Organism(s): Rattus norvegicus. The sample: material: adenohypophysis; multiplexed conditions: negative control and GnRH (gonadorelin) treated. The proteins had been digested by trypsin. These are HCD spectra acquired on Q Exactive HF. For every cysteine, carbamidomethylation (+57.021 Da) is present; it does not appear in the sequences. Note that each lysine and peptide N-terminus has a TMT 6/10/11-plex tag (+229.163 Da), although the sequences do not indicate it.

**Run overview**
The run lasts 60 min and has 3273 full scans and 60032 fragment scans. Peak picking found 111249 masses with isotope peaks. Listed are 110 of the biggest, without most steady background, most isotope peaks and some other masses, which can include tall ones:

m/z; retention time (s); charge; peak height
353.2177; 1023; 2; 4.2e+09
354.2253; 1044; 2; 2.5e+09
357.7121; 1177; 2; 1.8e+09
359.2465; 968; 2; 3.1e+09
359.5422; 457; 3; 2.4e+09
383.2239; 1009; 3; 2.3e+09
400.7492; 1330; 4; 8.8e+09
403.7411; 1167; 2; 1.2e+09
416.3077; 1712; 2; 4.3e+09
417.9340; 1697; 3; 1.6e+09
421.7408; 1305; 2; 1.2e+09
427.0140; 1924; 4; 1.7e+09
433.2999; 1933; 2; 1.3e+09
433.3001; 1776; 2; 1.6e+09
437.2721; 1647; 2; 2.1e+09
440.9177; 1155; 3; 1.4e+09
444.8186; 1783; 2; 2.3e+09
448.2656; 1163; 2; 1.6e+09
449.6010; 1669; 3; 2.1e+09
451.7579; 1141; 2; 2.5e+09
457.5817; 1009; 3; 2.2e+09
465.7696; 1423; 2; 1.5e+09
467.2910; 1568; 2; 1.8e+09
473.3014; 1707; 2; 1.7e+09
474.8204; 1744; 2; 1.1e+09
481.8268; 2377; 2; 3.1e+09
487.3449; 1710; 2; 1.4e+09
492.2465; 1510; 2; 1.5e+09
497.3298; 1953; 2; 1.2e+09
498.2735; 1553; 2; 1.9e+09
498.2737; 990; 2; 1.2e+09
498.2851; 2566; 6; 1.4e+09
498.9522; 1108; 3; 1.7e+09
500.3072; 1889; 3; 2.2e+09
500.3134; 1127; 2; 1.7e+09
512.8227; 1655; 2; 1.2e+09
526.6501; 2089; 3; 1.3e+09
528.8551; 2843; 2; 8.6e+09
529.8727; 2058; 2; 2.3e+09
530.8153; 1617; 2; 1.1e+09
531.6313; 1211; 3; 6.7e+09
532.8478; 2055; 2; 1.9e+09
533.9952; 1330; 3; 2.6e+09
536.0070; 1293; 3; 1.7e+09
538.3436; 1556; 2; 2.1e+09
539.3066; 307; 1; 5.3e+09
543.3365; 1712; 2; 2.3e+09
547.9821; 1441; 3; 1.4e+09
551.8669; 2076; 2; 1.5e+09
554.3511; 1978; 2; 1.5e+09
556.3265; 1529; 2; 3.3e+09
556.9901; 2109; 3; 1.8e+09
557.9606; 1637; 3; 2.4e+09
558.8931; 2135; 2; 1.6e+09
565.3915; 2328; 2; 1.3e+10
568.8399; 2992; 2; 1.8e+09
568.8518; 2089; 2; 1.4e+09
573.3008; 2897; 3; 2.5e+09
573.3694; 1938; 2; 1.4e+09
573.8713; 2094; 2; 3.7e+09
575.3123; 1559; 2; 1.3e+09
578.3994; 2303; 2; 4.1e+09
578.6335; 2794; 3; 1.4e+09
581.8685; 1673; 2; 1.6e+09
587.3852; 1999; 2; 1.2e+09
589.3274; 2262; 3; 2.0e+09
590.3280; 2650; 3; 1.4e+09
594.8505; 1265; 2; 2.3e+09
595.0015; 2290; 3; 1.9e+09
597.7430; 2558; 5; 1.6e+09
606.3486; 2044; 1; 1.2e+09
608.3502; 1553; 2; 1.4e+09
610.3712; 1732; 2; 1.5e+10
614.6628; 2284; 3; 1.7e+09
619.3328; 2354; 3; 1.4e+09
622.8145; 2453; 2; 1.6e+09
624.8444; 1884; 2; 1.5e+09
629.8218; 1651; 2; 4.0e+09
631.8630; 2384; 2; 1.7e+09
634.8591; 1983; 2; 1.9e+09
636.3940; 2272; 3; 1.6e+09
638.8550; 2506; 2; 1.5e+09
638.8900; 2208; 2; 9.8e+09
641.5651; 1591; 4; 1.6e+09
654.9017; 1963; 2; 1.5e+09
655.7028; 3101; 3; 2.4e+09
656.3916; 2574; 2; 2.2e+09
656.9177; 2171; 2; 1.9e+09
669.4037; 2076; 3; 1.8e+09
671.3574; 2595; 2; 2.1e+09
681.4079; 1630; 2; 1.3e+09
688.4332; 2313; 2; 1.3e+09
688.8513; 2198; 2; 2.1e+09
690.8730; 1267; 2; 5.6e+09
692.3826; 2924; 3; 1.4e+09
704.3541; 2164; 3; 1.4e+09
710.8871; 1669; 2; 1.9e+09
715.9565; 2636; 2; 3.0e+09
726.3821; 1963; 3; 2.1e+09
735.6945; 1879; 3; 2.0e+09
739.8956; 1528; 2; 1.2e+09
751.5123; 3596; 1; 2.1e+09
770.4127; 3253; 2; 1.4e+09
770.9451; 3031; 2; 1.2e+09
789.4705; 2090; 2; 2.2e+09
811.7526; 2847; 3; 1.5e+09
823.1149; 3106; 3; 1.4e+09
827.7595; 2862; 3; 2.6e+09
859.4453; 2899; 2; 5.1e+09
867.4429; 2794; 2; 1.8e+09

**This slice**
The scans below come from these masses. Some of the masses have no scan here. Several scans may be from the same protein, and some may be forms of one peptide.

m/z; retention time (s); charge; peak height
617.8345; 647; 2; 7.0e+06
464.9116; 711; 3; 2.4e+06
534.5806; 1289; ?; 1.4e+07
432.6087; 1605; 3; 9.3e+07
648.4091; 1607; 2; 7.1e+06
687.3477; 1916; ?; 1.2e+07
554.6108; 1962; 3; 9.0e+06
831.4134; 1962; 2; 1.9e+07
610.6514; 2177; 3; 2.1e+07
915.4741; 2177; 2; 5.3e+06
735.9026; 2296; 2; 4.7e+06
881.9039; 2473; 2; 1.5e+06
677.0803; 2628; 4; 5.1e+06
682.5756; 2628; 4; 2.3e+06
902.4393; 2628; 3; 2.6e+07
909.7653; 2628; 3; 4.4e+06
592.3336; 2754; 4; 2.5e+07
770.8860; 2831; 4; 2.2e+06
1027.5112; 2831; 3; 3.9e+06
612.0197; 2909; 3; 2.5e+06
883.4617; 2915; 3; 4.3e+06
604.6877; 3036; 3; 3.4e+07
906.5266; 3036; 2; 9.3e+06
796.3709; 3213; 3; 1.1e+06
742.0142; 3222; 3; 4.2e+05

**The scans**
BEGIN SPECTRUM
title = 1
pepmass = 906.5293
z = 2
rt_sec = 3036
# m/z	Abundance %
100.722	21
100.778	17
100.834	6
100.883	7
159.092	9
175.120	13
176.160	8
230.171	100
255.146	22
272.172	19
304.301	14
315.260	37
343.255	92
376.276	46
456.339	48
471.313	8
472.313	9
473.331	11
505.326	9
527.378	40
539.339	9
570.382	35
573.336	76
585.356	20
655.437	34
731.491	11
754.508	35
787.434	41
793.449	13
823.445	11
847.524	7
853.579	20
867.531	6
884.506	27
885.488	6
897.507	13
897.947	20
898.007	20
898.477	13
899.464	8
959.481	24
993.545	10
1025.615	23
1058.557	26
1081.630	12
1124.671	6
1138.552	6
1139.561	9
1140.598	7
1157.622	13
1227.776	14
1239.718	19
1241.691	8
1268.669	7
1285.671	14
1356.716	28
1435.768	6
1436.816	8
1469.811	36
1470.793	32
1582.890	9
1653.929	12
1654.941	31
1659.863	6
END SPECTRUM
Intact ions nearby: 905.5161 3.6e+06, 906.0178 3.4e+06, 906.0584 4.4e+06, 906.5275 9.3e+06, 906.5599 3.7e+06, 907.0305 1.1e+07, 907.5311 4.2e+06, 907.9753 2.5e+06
ID: ILAQVVGDVDTSLPR
Probability: 0.99
Source protein: 116 kDa U5 small nuclear ribonucleoprotein component (Eftud2, F1LM66)
Peak identities:
- tag ion, 230.171
- b1, 343.255
- y5, 573.336
- b2, 456.339
- y7, 787.434
- b3, 527.378
- a1, 315.260
- y14, 1469.811
- b5, 754.508
- b4, 655.437
- y13, 1356.716
- y10, 1058.557
- y9, 959.481
- b8, 1025.615
- y2-NH3, 255.146
- prec-NH3++, 898.007
- b6, 853.579
- y2, 272.172
- b10, 1239.718
- y12, 1285.671
- y11, 1157.622
- y1, 175.120
- y11-NH3, 1140.598

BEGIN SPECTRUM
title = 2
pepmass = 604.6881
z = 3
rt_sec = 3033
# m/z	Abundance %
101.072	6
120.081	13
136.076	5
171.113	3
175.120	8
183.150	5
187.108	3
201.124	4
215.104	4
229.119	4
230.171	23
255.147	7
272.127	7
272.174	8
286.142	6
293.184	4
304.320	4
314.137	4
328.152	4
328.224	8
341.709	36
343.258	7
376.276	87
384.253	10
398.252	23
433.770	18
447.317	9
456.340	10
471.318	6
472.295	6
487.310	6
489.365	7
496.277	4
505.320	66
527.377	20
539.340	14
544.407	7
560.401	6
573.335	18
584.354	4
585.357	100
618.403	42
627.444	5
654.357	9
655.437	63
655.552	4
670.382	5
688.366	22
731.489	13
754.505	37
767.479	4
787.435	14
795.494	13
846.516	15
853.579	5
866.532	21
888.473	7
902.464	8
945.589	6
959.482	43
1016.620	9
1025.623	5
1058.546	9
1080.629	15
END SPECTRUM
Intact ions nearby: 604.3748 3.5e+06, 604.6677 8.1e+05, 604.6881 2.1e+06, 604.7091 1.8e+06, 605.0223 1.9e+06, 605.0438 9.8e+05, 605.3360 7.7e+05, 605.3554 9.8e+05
The same neutral mass as scan 1, in a different charge state and at about the same time. Shared peaks include scan 1's b6, b8, y1, y2, y5, y7, y9 and y10.
ID: ILAQVVGDVDTSLPR
Probability: 0.99
Source protein: 116 kDa U5 small nuclear ribonucleoprotein component (Eftud2, F1LM66)
Peak identities:
- b4, 655.437
- y9, 959.482
- b5, 754.505
- tag ion, 230.171
- y6, 688.366
- b3, 527.377
- y5, 573.335
- y7, 787.435
- b2, 456.340
- y10, 1058.546
- y8, 902.464
- y1, 175.120
- y2, 272.174
- b1, 343.258
- y2-NH3, 255.147
- internal VGD, 272.127
- immonium Q, 101.072
- y4, 472.295
- b8, 1025.623
- b6, 853.579
- a4, 627.444

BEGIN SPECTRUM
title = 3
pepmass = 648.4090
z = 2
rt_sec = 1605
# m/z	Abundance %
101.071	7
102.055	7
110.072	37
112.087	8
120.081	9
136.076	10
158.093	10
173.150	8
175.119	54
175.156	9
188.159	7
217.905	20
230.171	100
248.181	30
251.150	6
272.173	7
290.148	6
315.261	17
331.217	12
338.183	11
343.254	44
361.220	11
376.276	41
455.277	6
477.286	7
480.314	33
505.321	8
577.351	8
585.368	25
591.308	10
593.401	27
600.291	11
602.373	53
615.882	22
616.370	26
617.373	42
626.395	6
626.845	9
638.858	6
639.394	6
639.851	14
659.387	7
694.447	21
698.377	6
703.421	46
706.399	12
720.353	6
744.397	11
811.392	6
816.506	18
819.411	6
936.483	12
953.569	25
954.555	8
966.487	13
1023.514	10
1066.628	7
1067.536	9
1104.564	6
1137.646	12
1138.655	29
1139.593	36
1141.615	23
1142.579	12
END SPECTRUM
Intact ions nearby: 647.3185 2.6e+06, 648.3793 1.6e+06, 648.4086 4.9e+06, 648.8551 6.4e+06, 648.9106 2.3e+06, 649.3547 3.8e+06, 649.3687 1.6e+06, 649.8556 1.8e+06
ID: LHITPEK
Probability: 0.99
Source protein: Phosphatidylinositol-3-phosphatase SAC1 (Sacm1l, Q9ES21)
Peak identities:
- tag ion, 230.171
- y3, 602.373
- y4, 703.421
- b1, 343.254
- y1, 376.276
- immonium H, 110.072
- b2, 480.314
- b3, 593.401
- y6, 953.569
- b4, 694.447
- y5, 816.506
- a1, 315.261
- y2, 505.321
- immonium E, 102.055
- y6++, 477.286

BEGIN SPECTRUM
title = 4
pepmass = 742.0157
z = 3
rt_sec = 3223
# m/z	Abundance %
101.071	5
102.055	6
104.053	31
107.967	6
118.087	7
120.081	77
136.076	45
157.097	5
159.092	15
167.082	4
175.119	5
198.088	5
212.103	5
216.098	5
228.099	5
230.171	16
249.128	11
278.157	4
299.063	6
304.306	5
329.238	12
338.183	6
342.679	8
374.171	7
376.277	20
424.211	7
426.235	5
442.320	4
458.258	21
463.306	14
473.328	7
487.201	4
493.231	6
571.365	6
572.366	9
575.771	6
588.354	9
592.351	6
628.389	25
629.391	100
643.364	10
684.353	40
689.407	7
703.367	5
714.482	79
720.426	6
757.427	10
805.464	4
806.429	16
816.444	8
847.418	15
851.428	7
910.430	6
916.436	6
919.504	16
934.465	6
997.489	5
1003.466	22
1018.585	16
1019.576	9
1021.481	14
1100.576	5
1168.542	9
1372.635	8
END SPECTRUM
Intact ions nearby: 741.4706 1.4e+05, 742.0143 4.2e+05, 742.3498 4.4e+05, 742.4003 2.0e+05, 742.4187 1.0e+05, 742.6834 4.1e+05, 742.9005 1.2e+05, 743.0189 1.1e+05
ID: NNPEYSSFFGVMGASSAMV
Probability: 0.99
Source protein: V-type proton ATPase 16 kDa proteolipid subunit c (Atp6v0c, P63081)
Peak identities:
- immonium F, 120.081
- immonium Y, 136.076
- b4, 684.353
- immonium M, 104.053
- b7-H2O, 1003.466
- b2, 458.258
- tag ion, 230.171
- b5, 847.418
- b7, 1021.481
- y2, 249.128
- b8, 1168.542
- b10, 1372.635
- y1, 118.087
- b6-H2O, 916.436
- immonium E, 102.055
- internal GAS-H2O, 198.088
- internal GAS, 216.098

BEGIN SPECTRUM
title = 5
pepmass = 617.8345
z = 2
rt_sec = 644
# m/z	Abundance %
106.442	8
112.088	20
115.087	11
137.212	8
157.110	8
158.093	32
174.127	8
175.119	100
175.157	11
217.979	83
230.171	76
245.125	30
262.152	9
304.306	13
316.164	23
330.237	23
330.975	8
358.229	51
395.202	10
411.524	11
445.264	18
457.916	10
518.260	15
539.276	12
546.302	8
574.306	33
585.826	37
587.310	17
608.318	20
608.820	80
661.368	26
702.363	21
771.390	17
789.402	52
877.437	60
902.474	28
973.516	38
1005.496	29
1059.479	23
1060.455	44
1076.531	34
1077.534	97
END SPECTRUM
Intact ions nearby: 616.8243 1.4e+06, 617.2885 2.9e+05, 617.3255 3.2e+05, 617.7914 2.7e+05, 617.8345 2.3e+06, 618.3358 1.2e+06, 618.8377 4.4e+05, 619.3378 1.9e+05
ID: QSEQSIASR
Probability: 0.99
Source protein: E3 ubiquitin-protein ligase LRSAM1 (Lrsam1, A0A8I6AEY5)
Peak identities:
- y1, 175.119
- prec-H2O++, 608.820
- tag ion, 230.171
- y8, 877.437
- b5, 789.402
- b1, 358.229
- b7, 973.516
- b3, 574.306
- y1-NH3, 158.093
- y2-NH3, 245.125
- b6, 902.474
- y6, 661.368
- a1, 330.237
- y3-NH3, 316.164
- b4, 702.363
- immonium R-NH3, 112.088
- b2, 445.264
- b5-H2O, 771.390
- y2, 262.152
- y1-H2O, 157.110
- a3, 546.302

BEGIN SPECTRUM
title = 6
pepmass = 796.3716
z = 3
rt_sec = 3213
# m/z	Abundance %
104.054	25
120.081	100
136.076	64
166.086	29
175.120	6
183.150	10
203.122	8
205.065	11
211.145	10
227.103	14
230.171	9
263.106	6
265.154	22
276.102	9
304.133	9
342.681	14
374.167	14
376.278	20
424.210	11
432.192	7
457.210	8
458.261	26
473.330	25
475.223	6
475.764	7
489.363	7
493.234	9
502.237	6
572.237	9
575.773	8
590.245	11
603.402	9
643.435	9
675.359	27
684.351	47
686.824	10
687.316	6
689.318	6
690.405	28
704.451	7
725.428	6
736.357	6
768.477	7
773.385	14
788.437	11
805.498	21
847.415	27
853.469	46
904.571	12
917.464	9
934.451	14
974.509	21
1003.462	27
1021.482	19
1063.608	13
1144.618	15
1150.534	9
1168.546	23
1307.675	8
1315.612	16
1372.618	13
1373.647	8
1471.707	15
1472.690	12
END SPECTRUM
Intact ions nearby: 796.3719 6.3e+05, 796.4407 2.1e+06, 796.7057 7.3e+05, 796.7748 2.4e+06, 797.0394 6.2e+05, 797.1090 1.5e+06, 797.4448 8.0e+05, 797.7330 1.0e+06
Against scan 4, this peptide measures about 163.07 Da heavier. Shared peaks include that scan's b2, b4, b5, b7 and b8.
ID: NNPEYSSFFGVM[+15.9949]GASSAMVF
Probability: 0.55
Competing matches: NNPEYSSFFGVMGASSAM[+15.9949]VF, probability 0.40
The doubt is over which residue is modified.
Source protein: V-type proton ATPase 16 kDa proteolipid subunit c (Atp6v0c, P63081)
Peak identities, taking the likeliest candidate:
- immonium F, 120.081
- immonium Y, 136.076
- b4, 684.351
- y1, 166.086
- b7-H2O, 1003.462
- b5, 847.415
- b2, 458.261
- immonium M, 104.054
- b8, 1168.546
- y2, 265.154
- b7, 1021.482
- b9, 1315.612
- b11, 1471.707
- internal PE, 227.103
- b6, 934.451
- internal M[+15.9949]G, 205.065
- internal M[+15.9949]GA, 276.102
- internal GVM[+15.9949], 304.133
- b8-H2O, 1150.534
- tag ion, 230.171

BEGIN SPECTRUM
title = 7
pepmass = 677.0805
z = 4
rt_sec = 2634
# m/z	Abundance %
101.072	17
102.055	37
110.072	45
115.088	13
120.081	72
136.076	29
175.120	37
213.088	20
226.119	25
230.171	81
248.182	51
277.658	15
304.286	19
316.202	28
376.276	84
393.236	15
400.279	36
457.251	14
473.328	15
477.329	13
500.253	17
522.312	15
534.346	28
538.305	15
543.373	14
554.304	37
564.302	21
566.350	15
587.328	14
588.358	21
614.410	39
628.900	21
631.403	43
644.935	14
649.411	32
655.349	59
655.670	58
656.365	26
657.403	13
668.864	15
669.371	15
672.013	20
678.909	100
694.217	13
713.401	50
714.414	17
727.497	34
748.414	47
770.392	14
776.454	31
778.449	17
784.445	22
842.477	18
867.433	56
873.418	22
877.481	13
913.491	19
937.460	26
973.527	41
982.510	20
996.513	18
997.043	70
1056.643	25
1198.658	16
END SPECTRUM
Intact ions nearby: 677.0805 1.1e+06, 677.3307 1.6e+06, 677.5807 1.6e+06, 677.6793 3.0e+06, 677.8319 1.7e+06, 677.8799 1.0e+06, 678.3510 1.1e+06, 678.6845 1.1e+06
ID: GIPSEAESFTTLSCEPDTPNAPR
Probability: 0.90
Source protein: Fibronectin type III domain containing 3a (Fndc3a, A0A8I6AXU9)
Peak identities:
- tag ion, 230.171
- immonium F, 120.081
- y6, 655.349
- y8, 867.433
- b5, 713.401
- y5, 554.304
- immonium E, 102.055
- y1, 175.120
- b2, 400.279
- b6, 784.445
- b8-H2O, 982.510
- b7, 913.491
- b4-H2O, 566.350
- y5++, 277.658
- y7, 770.392
- y4, 457.251

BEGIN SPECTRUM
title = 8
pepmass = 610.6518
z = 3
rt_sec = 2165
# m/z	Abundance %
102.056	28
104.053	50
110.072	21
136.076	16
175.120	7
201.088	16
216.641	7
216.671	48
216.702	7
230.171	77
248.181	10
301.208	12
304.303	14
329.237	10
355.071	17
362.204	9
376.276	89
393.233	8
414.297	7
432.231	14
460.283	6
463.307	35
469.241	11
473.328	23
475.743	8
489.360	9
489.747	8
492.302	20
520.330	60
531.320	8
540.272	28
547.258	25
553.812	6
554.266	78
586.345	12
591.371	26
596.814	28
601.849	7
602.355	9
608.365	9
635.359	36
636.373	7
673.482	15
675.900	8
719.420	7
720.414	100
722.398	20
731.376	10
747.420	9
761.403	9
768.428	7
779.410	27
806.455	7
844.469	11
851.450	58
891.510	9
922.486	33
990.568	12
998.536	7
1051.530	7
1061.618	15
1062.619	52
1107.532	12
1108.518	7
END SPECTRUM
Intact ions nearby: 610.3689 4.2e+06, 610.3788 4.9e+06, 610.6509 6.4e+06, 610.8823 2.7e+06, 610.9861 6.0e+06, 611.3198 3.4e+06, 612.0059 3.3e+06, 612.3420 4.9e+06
ID: YVVEMAEGSN[+0.9840]GSK
Probability: 0.99
Source protein: Fibronectin type III domain containing 3a (Fndc3a, A0A8I6AXU9)
Peak identities:
- b4, 720.414
- y1, 376.276
- tag ion, 230.171
- y3, 520.330
- b5, 851.450
- immonium M, 104.053
- y4, 635.359
- y2, 463.307
- b6, 922.486
- immonium E, 102.056
- y6, 779.410
- b3, 591.371
- y9-NH3++, 547.258
- b2, 492.302
- immonium Y, 136.076
- internal AE, 201.088
- y6-H2O, 761.403
- b1, 393.233
- b7, 1051.530

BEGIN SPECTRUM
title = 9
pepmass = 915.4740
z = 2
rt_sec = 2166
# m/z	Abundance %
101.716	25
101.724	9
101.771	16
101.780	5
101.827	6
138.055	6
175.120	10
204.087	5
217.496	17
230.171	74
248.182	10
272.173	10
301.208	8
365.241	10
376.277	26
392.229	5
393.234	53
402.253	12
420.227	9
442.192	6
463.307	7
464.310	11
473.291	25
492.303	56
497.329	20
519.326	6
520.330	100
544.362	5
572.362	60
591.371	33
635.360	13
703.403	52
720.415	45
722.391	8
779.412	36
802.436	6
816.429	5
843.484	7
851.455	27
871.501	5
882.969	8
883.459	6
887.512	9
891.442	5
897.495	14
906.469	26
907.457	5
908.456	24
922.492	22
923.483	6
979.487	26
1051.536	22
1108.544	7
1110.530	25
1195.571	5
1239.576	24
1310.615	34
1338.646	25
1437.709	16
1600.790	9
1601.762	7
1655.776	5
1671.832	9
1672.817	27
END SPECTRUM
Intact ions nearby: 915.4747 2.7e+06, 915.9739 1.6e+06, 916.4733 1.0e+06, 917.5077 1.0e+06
Same neutral mass as scan 8, at another charge and at about the same time. Shared peaks include scan 8's b5, b6, b7, y1, y2, y3, y4 and y6.
ID: YVVEMAEGSN[+0.9840]GSK
Probability: 0.99
Source protein: Fibronectin type III domain containing 3a (Fndc3a, A0A8I6AXU9)
Peak identities:
- y3, 520.330
- tag ion, 230.171
- b2, 492.303
- b1, 393.234
- b4, 720.415
- y6, 779.412
- b10, 1310.615
- b3, 591.371
- b5, 851.455
- prec-H2O++, 906.469
- y8, 979.487
- y1, 376.277
- y9, 1110.530
- y11, 1338.646
- y10, 1239.576
- y7, 908.456
- b7, 1051.536
- b6, 922.492
- y12, 1437.709
- y4, 635.360
- a2, 464.310
- a1, 365.241
- y5, 722.391
- y2, 463.307

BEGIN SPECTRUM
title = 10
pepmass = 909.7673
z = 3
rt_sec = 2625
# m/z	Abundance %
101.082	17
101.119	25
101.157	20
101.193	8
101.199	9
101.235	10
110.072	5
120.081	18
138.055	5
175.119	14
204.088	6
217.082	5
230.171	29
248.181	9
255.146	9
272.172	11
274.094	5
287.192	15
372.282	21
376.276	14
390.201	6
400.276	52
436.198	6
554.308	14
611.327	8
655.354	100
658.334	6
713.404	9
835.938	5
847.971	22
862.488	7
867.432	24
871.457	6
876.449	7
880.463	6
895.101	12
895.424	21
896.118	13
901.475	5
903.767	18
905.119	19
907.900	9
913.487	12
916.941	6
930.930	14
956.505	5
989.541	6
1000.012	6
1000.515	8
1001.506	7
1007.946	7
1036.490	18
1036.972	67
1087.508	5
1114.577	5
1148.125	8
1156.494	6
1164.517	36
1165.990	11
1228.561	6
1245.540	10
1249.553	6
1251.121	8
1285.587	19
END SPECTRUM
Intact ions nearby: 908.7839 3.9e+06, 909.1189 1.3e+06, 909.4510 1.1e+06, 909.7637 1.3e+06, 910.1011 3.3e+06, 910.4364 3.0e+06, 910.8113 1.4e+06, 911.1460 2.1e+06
ID: GIPSEAESFTTLSCEPDTPNAPR + a sodium ion in place of a proton (+21.982 Da) (site open)
Probability: 0.40
Source protein: Fibronectin type III domain containing 3a (Fndc3a, A0A8I6AXU9), if the peptide is right
Peak identities:
- y6, 655.354
- b2, 400.276
- y21++, 1164.517
- tag ion, 230.171
- y8, 867.432
- a2, 372.282
- prec-H2O+++, 903.767
- immonium F, 120.081
- b1, 287.192
- y5, 554.308
- y1, 175.119
- b7, 913.487
- y2, 272.172
- y16++, 907.900
- y2-NH3, 255.146
- b5, 713.404
- b8, 1000.515
- y18++, 1007.946
- internal SE, 217.082

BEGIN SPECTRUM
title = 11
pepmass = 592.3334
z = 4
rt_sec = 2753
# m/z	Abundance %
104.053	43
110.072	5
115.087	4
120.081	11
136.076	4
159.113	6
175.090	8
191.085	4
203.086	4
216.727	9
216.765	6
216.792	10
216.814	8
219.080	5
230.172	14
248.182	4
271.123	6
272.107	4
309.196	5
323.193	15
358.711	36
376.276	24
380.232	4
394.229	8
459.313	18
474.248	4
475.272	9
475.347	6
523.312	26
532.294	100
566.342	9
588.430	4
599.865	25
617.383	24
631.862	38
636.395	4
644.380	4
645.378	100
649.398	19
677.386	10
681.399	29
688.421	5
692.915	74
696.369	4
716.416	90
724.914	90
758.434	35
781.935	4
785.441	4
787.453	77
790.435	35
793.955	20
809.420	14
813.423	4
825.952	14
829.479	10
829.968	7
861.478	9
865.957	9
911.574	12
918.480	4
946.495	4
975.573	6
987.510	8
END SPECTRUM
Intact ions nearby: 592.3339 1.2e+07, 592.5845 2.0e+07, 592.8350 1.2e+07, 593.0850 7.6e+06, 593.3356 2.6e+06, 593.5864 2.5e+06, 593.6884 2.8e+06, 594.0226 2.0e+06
ID: SGTGIAAMSVMRPELIM[+15.9949]K
Probability: 0.99
Source protein: V-type proton ATPase 16 kDa proteolipid subunit c (Atp6v0c, P63081)
Peak identities:
- b5, 645.378
- b4, 532.294
- b6, 716.416
- y10++, 724.914
- b7, 787.453
- y10-CH4SO++, 692.915
- immonium M, 104.053
- y8++, 631.862
- y11++, 790.435
- y11-CH4SO++, 758.434
- y9++, 681.399
- y2, 523.312
- y8-CH4SO++, 599.865
- y1, 376.276
- a5, 617.383
- y12-CH4SO++, 793.955
- y9-CH4SO++, 649.398
- y2-CH4SO, 459.313
- tag ion, 230.172
- y12++, 825.952
- b14++, 809.420
- y6-CH4SO, 911.574
- b3, 475.272
- y13++, 861.478
- y7++, 566.342
- b15++, 865.957
- internal AM-CO, 175.090
- b9-H2O, 987.510
- y6, 975.573
- internal MS, 219.080
- a6, 688.421
- y3, 636.395
- internal AM, 203.086
- b12++, 696.369
- internal SVMR, 474.248
- internal MS-CO, 191.085

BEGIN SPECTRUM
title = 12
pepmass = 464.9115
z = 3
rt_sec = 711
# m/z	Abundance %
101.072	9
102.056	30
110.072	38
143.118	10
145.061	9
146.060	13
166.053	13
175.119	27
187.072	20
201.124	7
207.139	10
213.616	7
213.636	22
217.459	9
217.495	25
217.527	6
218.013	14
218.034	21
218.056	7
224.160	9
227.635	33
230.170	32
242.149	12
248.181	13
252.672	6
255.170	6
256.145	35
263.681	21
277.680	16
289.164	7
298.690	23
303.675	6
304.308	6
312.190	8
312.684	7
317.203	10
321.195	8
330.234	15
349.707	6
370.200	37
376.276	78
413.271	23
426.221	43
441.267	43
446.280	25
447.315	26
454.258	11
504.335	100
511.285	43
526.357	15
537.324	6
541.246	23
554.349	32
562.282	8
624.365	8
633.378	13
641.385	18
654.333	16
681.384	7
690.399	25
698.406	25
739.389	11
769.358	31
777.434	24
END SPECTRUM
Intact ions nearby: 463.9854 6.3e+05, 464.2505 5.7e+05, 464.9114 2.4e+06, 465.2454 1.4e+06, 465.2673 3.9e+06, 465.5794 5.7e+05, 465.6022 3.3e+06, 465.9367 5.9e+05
ID: SHGIDLDHNR
Probability: 0.99
Source protein: Structural maintenance of chromosomes protein (Smc4, A0A8I5ZMN6)
Peak identities:
- b3, 511.285
- y3, 426.221
- immonium H, 110.072
- b5++, 370.200
- b3++, 256.145
- b2++, 227.635
- tag ion, 230.170
- y6, 769.358
- y1, 175.119
- y4, 541.246
- y5, 654.333
- b5, 739.389
- b2, 454.258
- b1, 317.203
- b4, 624.365
- y2, 289.164
- y3++, 213.616
- b4++, 312.684

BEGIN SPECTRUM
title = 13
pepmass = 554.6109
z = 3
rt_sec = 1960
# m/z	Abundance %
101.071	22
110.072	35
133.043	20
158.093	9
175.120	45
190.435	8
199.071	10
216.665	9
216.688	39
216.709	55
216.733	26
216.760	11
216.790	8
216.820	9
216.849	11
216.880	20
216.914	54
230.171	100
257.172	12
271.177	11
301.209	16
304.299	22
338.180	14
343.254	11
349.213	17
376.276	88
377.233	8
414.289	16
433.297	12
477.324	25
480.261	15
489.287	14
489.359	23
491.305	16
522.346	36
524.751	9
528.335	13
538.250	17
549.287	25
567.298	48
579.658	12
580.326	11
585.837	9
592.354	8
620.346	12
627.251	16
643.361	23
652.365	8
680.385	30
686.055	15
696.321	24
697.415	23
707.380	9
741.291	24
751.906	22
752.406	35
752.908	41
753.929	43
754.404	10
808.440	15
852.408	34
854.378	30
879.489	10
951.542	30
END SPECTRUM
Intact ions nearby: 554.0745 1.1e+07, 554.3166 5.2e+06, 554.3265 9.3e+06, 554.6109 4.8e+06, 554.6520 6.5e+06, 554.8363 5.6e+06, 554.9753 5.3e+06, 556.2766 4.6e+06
ID: YSSLQLNCEYR
Probability: 0.99
Source protein: Fibronectin type III domain containing 3a (Fndc3a, A0A8I6AXU9)
Peak identities:
- tag ion, 230.171
- b3, 567.298
- y1, 175.120
- y6, 854.378
- b4, 680.385
- b3-H2O, 549.287
- y5, 741.291
- immonium Q, 101.071
- immonium C(cam), 133.043
- y4, 627.251
- b2, 480.261
- b5, 808.440
- y2, 338.180
- y1-NH3, 158.093

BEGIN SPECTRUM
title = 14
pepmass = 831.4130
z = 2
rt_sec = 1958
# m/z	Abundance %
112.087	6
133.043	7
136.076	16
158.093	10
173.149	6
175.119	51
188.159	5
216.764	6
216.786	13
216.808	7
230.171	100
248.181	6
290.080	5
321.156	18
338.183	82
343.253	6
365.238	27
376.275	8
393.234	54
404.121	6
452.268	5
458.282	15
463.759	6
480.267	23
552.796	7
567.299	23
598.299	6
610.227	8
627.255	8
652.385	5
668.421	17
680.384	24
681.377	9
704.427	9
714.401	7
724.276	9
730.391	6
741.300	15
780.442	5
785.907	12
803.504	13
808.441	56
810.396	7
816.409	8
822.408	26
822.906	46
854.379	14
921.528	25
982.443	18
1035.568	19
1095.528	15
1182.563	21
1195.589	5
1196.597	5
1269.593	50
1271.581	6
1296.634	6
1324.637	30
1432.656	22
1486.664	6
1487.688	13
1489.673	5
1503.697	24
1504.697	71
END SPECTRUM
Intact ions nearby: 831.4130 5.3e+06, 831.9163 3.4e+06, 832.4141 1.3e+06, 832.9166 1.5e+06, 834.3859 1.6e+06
The same neutral mass as scan 13, in a different charge state and at about the same time. Recurring here: scan 13's b3, b4, b5, y1, y2, y4, y5 and y6.
ID: YSSLQLNCEYR
Probability: 0.99
Source protein: Fibronectin type III domain containing 3a (Fndc3a, A0A8I6AXU9)
Peak identities:
- tag ion, 230.171
- y2, 338.183
- b5, 808.441
- b1, 393.234
- y1, 175.119
- y10, 1269.593
- prec-NH3++, 822.906
- b9, 1324.637
- a1, 365.238
- prec-H2O++, 822.408
- b6, 921.528
- b4, 680.384
- b2, 480.267
- b3, 567.299
- y9, 1182.563
- b7, 1035.568
- y7, 982.443
- y2-NH3, 321.156
- immonium Y, 136.076
- y8, 1095.528
- y5, 741.300
- y6, 854.379
- y1-NH3, 158.093
- y5-NH3, 724.276
- y4, 627.255
- y4-NH3, 610.227
- immonium C(cam), 133.043
- immonium R-NH3, 112.087
- internal NCE, 404.121
- a5, 780.442
- b8 iso1, 1196.597
- a4, 652.385
- internal CE, 290.080
- b8, 1195.589
- a2, 452.268

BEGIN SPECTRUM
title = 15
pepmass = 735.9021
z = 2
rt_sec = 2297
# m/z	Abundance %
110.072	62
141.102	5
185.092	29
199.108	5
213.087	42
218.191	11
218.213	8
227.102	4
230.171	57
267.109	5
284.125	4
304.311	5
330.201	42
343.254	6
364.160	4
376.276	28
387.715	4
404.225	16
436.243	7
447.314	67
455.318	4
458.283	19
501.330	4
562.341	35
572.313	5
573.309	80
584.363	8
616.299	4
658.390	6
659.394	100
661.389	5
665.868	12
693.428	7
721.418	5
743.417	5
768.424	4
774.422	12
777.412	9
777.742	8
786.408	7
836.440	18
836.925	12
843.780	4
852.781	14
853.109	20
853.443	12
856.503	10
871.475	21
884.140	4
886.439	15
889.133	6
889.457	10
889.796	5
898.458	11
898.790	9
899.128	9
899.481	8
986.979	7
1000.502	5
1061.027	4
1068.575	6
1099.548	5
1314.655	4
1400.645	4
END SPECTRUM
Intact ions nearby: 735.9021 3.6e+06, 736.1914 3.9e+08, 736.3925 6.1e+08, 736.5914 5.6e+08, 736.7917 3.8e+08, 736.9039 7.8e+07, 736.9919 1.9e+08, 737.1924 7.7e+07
ID: unidentified
Several fragments fit a peptide of similar m/z: IDDPTDSKPEDWDKPEHIPDPDAK, 5+, precursor 736.19. Ions: y1 376.276, y2 447.314, b2 458.283, y3 562.341, b3 573.309, y4 659.394, y5 774.422, y6 871.475, b6 886.439

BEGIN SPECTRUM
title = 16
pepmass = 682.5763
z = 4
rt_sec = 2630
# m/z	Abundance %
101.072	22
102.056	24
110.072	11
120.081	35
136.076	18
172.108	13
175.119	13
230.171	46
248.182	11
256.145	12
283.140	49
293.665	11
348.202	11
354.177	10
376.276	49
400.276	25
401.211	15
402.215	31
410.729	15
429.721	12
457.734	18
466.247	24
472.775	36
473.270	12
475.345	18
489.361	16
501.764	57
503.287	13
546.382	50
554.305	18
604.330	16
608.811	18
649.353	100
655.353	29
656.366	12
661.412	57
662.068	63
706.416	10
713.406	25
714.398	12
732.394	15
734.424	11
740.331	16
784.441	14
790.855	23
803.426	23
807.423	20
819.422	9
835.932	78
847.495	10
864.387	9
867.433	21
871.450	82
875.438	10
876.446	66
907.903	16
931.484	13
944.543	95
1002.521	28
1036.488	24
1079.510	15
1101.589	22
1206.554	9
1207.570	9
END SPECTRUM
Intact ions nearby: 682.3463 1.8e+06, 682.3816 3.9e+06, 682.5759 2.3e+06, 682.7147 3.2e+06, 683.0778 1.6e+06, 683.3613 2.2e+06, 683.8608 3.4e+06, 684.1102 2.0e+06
Against scan 7, the neutral mass is about 21.98 Da heavier. The peaks in common include scan 7's b2, b5, b6, y1, y5, y6 and y8.
ID: GIPSEAESFTTLSCEPDTPNAPR with a sodium ion in place of a proton (+21.982 Da); the site is not settled
Probability: 0.90
Source protein: Fibronectin type III domain containing 3a (Fndc3a, A0A8I6AXU9)
Peak identities:
- tag ion, 230.171
- immonium F, 120.081
- y6, 655.353
- b5, 713.406
- b2, 400.276
- immonium E, 102.056
- y14++, 790.855
- y8, 867.433
- y5, 554.305
- y13++, 740.331
- y16++, 907.903
- b6, 784.441
- y3++, 172.108
- y1, 175.119
- y15++, 864.387

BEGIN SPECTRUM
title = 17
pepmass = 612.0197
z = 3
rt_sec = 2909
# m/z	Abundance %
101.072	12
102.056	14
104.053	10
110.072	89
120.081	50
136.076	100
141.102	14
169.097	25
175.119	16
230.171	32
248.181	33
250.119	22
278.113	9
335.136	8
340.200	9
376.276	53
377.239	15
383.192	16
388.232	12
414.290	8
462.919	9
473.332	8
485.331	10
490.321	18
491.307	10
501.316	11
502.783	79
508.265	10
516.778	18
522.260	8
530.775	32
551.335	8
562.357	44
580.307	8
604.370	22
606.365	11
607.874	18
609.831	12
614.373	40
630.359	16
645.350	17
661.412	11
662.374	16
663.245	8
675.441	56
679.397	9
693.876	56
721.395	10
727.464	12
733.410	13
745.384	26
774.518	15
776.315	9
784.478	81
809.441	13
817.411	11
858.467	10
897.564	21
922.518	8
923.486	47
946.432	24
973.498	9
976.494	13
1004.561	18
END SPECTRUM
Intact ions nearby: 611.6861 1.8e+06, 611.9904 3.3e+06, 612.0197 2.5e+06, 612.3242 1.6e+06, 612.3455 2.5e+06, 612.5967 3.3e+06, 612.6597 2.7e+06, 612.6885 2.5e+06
ID: VGEFFNHVIWK
Probability: 0.99
Source protein: Phosphatidylinositol-3-phosphatase SAC1 (Sacm1l, Q9ES21)
Peak identities:
- immonium H, 110.072
- y3, 675.441
- y1, 376.276
- immonium F, 120.081
- b6, 923.486
- y2, 562.357
- b7++, 530.775
- tag ion, 230.171
- b4, 662.374
- immonium E, 102.056
- b5, 809.441
- b8++, 580.307
- b7-NH3++, 522.260
Probable second peptide in the scan: FLNEQDLDELVNR, 3+, precursor 611.99. Ions: y1 175.119, y3 388.232, b2 490.321, y4 501.316, b3 604.370, y5 630.359, b4 733.410, y6 745.384, y7 858.467, y8 973.498, b6 976.494

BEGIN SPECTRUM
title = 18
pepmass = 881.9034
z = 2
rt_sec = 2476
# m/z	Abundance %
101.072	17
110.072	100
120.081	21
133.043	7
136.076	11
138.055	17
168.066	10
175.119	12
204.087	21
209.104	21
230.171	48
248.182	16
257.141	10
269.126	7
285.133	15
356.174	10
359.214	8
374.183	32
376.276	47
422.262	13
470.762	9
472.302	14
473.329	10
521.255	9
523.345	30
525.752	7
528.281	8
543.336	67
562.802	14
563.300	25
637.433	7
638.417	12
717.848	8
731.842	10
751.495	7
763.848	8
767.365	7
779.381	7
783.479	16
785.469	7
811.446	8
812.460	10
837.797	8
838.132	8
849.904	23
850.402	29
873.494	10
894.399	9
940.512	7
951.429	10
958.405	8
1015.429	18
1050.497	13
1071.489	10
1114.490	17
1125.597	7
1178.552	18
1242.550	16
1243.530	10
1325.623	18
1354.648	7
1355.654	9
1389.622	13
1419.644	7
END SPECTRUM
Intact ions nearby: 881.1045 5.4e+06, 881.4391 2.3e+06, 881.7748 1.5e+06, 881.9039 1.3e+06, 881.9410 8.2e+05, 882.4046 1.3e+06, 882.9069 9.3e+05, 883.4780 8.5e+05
ID: M[+15.9949]YSTDDGVQFHAF
Probability: 0.75
Source protein: 116 kDa U5 small nuclear ribonucleoprotein component (Eftud2, F1LM66), if the peptide is right
Peak identities:
- immonium H, 110.072
- tag ion, 230.171
- y3, 374.183
- prec-CH4SO++ iso1, 850.402
- b3-CH4SO, 563.300
- prec-CH4SO++, 849.904
- immonium F, 120.081
- b7, 1015.429
- b9-CH4SO, 1178.552
- b10-CH4SO, 1325.623
- immonium Q, 101.072
- b8, 1114.490
- b9, 1242.550
- b8-CH4SO, 1050.497
- b10, 1389.622
- immonium Y, 136.076
- b7-CH4SO, 951.429
- y3-H2O, 356.174
- y4, 521.255
- b11++, 763.848
- b6, 958.405
- b5-CH4SO, 779.381

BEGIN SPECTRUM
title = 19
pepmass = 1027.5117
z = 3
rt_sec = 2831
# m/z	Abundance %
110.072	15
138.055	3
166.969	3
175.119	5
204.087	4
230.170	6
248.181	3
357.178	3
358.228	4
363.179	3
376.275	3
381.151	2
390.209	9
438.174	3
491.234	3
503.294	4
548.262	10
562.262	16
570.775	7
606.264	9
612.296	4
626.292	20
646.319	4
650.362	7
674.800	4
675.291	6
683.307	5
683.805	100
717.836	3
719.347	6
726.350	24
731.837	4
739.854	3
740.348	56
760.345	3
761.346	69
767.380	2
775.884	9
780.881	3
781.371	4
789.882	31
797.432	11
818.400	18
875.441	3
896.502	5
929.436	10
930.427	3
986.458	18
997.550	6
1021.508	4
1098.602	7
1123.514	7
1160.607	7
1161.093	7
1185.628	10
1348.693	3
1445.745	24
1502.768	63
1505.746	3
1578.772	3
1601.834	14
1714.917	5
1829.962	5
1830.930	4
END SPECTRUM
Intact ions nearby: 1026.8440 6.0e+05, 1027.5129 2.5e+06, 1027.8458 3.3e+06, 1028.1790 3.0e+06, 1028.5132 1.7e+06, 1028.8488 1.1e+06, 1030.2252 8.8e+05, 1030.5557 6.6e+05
ID: QCQDPAGHQDLVGPYSTTVFFISQR
Probability: 0.99
Source protein: Fibronectin type III domain containing 3a (Fndc3a, A0A8I6AXU9)
Peak identities:
- b10++, 683.805
- b4, 761.346
- y13, 1502.768
- b11++, 740.348
- b12++, 789.882
- y12, 1445.745
- b9++, 626.292
- b13++, 818.400
- b7, 986.458
- b8++, 562.262
- immonium H, 110.072
- y14, 1601.834
- y6, 797.432
- b6, 929.436
- y10, 1185.628
- internal PAGHQD, 606.264
- y3, 390.209
- b8, 1123.514
- y5, 650.362
- y9, 1098.602
- y8, 997.550
- tag ion, 230.170
- b10-NH3++, 675.291
- y1, 175.119
- y16, 1829.962
- y15, 1714.917
- y7, 896.502
- prec-H2O+++, 1021.508
- b11-NH3++, 731.837
- b1, 358.228
- b10-H2O++, 674.800
- y4, 503.294
- b12-NH3++, 781.371
- b3, 646.319
- b12-H2O++, 780.881
- internal GHQD, 438.174
- internal PAGHQ, 491.234
- internal QDL, 357.178
- y11, 1348.693
- internal PAGH, 363.179
- internal HQD, 381.151

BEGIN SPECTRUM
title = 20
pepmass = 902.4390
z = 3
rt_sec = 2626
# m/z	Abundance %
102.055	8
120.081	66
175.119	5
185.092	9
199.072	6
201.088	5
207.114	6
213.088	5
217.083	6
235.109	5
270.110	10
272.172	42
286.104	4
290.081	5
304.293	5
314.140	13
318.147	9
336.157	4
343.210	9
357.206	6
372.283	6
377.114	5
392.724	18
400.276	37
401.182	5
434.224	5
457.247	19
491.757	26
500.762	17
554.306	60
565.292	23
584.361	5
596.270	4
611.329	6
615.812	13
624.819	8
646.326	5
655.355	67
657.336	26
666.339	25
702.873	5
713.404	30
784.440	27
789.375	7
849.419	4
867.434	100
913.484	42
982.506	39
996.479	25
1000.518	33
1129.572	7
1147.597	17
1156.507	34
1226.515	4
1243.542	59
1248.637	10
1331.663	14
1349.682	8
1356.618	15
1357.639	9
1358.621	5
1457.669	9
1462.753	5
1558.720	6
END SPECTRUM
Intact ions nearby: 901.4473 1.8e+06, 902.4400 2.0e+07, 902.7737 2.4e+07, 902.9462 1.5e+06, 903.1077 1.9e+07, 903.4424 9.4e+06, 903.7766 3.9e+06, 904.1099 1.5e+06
The same neutral mass as scan 7, at another charge and at about the same time. Recurring here: that scan's b5, b6, b7, y1, y4, y5, y6 and y8.
ID: GIPSEAESFTTLSCEPDTPNAPR
Probability: 0.99
Source protein: Fibronectin type III domain containing 3a (Fndc3a, A0A8I6AXU9)
Peak identities:
- y8, 867.434
- y6, 655.355
- immonium F, 120.081
- y5, 554.306
- y11, 1243.542
- b7, 913.484
- y2, 272.172
- b8-H2O, 982.506
- b2, 400.276
- y10, 1156.507
- b8, 1000.518
- b5, 713.404
- b6, 784.440
- y9, 996.479
- y4, 457.247
- b9, 1147.597
- y12, 1356.618
- b11-H2O, 1331.663
- b10, 1248.637
- internal PS, 185.092
- y13, 1457.669
- y3, 343.210
- internal SFT-H2O, 318.147
- immonium E, 102.055
- b11, 1349.682
- b9-H2O, 1129.572
- internal SF-CO, 207.114
- a2, 372.283
- internal SE-H2O, 199.072
- internal SE, 217.083
- y14, 1558.720
- b12, 1462.753
- internal EA, 201.088
- y1, 175.119
- internal SCE, 377.114
- internal CE, 290.081
- internal PD, 213.088
- internal SF, 235.109
- b4, 584.361
- y8++, 434.224
- internal SFT, 336.157
- y11-NH3, 1226.515
- y8-H2O, 849.419
- internal PDTPNA, 596.270

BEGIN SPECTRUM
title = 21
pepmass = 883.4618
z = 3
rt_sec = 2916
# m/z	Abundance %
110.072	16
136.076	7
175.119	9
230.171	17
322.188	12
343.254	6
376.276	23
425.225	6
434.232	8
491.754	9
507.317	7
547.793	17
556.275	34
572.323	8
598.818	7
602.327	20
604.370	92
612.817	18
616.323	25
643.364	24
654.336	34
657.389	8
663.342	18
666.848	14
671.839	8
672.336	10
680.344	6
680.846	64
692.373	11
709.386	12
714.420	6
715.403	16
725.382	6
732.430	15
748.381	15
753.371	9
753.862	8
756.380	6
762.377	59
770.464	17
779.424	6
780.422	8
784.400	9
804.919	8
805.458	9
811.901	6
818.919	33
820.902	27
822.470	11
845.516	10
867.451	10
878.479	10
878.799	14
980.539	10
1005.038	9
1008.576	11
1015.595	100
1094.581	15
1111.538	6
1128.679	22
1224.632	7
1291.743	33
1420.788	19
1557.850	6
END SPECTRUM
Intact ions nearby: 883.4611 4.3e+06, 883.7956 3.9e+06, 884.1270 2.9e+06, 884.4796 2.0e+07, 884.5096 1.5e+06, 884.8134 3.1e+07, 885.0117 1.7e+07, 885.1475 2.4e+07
ID: INDHICEITWEYLQPMK
Probability: 0.99
Source protein: Fibronectin type III domain containing 3a (Fndc3a, A0A8I6AXU9)
Peak identities:
- y3, 604.370
- b9-H2O++, 654.336
- b7++, 556.275
- b11++, 820.902
- y1, 376.276
- b8++, 612.817
- b9++, 663.342
- tag ion, 230.171
- immonium H, 110.072
- y4-NH3, 715.403
- y4, 732.430
- b4, 709.386
- b5, 822.470
- y6, 1008.576
- y5, 845.516
- b6++, 491.754
- b3, 572.323
- b8, 1224.632
- y2, 507.317
- immonium Y, 136.076
- b10++, 756.380
- b7, 1111.538
- b1, 343.254
- b11-H2O++, 811.901
- y4-H2O, 714.420

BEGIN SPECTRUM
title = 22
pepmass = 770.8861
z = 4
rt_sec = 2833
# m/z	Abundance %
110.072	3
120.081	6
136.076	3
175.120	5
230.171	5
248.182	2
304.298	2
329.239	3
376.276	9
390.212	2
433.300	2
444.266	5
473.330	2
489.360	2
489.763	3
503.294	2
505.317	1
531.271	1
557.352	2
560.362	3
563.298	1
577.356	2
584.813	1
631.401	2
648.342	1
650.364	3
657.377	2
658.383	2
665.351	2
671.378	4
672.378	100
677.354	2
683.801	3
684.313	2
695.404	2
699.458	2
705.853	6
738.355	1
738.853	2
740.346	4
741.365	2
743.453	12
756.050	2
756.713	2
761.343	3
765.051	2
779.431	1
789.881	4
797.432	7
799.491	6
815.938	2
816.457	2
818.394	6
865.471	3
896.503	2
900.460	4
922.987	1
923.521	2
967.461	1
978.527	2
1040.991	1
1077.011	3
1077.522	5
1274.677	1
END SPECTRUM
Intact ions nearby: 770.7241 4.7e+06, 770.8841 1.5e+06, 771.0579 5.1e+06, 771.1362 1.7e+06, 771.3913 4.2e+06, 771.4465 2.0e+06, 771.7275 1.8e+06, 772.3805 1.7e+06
Same neutral mass as scan 19, in a different charge state and at about the same time. The peaks in common include that scan's b12++, b13++, y1, y3, y4, y5, y6 and y7.
ID: QCQDPAGHQDLVGPYSTTVFFISQR
Probability: 0.90
Source protein: Fibronectin type III domain containing 3a (Fndc3a, A0A8I6AXU9)
Peak identities:
- y6, 797.432
- b13++, 818.394
- immonium F, 120.081
- tag ion, 230.171
- y1, 175.120
- b11++, 740.346
- b12++, 789.881
- immonium H, 110.072
- immonium Y, 136.076
- b10++, 683.801
- y5, 650.364
- b4, 761.343
- y7, 896.503
- y4, 503.294
- y3, 390.212
- y6-H2O, 779.431
- y10-NH3++, 584.813

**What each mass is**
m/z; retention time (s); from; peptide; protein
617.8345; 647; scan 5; QSEQSIASR; Lrsam1
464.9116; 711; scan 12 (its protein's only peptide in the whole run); SHGIDLDHNR; Smc4 (rests on one peptide)
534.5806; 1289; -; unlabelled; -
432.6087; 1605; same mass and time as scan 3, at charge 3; LHITPEK; Sacm1l
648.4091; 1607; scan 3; LHITPEK; Sacm1l
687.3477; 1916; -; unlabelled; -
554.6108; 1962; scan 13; YSSLQLNCEYR; Fndc3a
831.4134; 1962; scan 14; YSSLQLNCEYR; Fndc3a
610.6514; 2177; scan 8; YVVEMAEGSN[+0.9840]GSK; Fndc3a
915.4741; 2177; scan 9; YVVEMAEGSN[+0.9840]GSK; Fndc3a
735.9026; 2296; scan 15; unlabelled; -
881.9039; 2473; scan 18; M[+15.9949]YSTDDGVQFHAF (uncertain); Eftud2, if the peptide is right
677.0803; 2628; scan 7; GIPSEAESFTTLSCEPDTPNAPR; Fndc3a
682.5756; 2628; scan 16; GIPSEAESFTTLSCEPDTPNAPR with a sodium ion in place of a proton (+21.982 Da) (unlocalised); Fndc3a
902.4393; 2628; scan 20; GIPSEAESFTTLSCEPDTPNAPR; Fndc3a
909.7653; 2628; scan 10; GIPSEAESFTTLSCEPDTPNAPR plus a sodium ion in place of a proton (+21.982 Da), site not determined (only a guess); Fndc3a, if the peptide is right
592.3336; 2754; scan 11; SGTGIAAMSVMRPELIM[+15.9949]K; Atp6v0c
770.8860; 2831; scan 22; QCQDPAGHQDLVGPYSTTVFFISQR; Fndc3a
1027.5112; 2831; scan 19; QCQDPAGHQDLVGPYSTTVFFISQR; Fndc3a
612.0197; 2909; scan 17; VGEFFNHVIWK; Sacm1l
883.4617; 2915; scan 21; INDHICEITWEYLQPMK; Fndc3a
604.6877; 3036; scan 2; ILAQVVGDVDTSLPR; Eftud2
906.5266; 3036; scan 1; ILAQVVGDVDTSLPR; Eftud2
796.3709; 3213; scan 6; NNPEYSSFFGVM[+15.9949]GASSAMVF (site uncertain); Atp6v0c
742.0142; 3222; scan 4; NNPEYSSFFGVMGASSAMV; Atp6v0c

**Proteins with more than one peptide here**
- Scans 3 and 17: 2 peptides of Phosphatidylinositol-3-phosphatase SAC1 (Sacm1l, Q9ES21). These scans cover residues 11-17 and 81-91 of its 587 residues.
- Scans 4, 6 and 11: 3 peptides of V-type proton ATPase 16 kDa proteolipid subunit c (Atp6v0c, P63081). These scans cover residues 6-25 and 37-54 of its 155 residues.
- Scans 7, 8, 9, 13, 14, 16, 19, 20, 21 and 22: 5 peptides of Fibronectin type III domain containing 3a (Fndc3a, A0A8I6AXU9). These scans cover residues 376-398, 619-631, 1078-1094, 1125-1135 and 1143-1167 of its 1218 residues. Scan 10 may belong here too.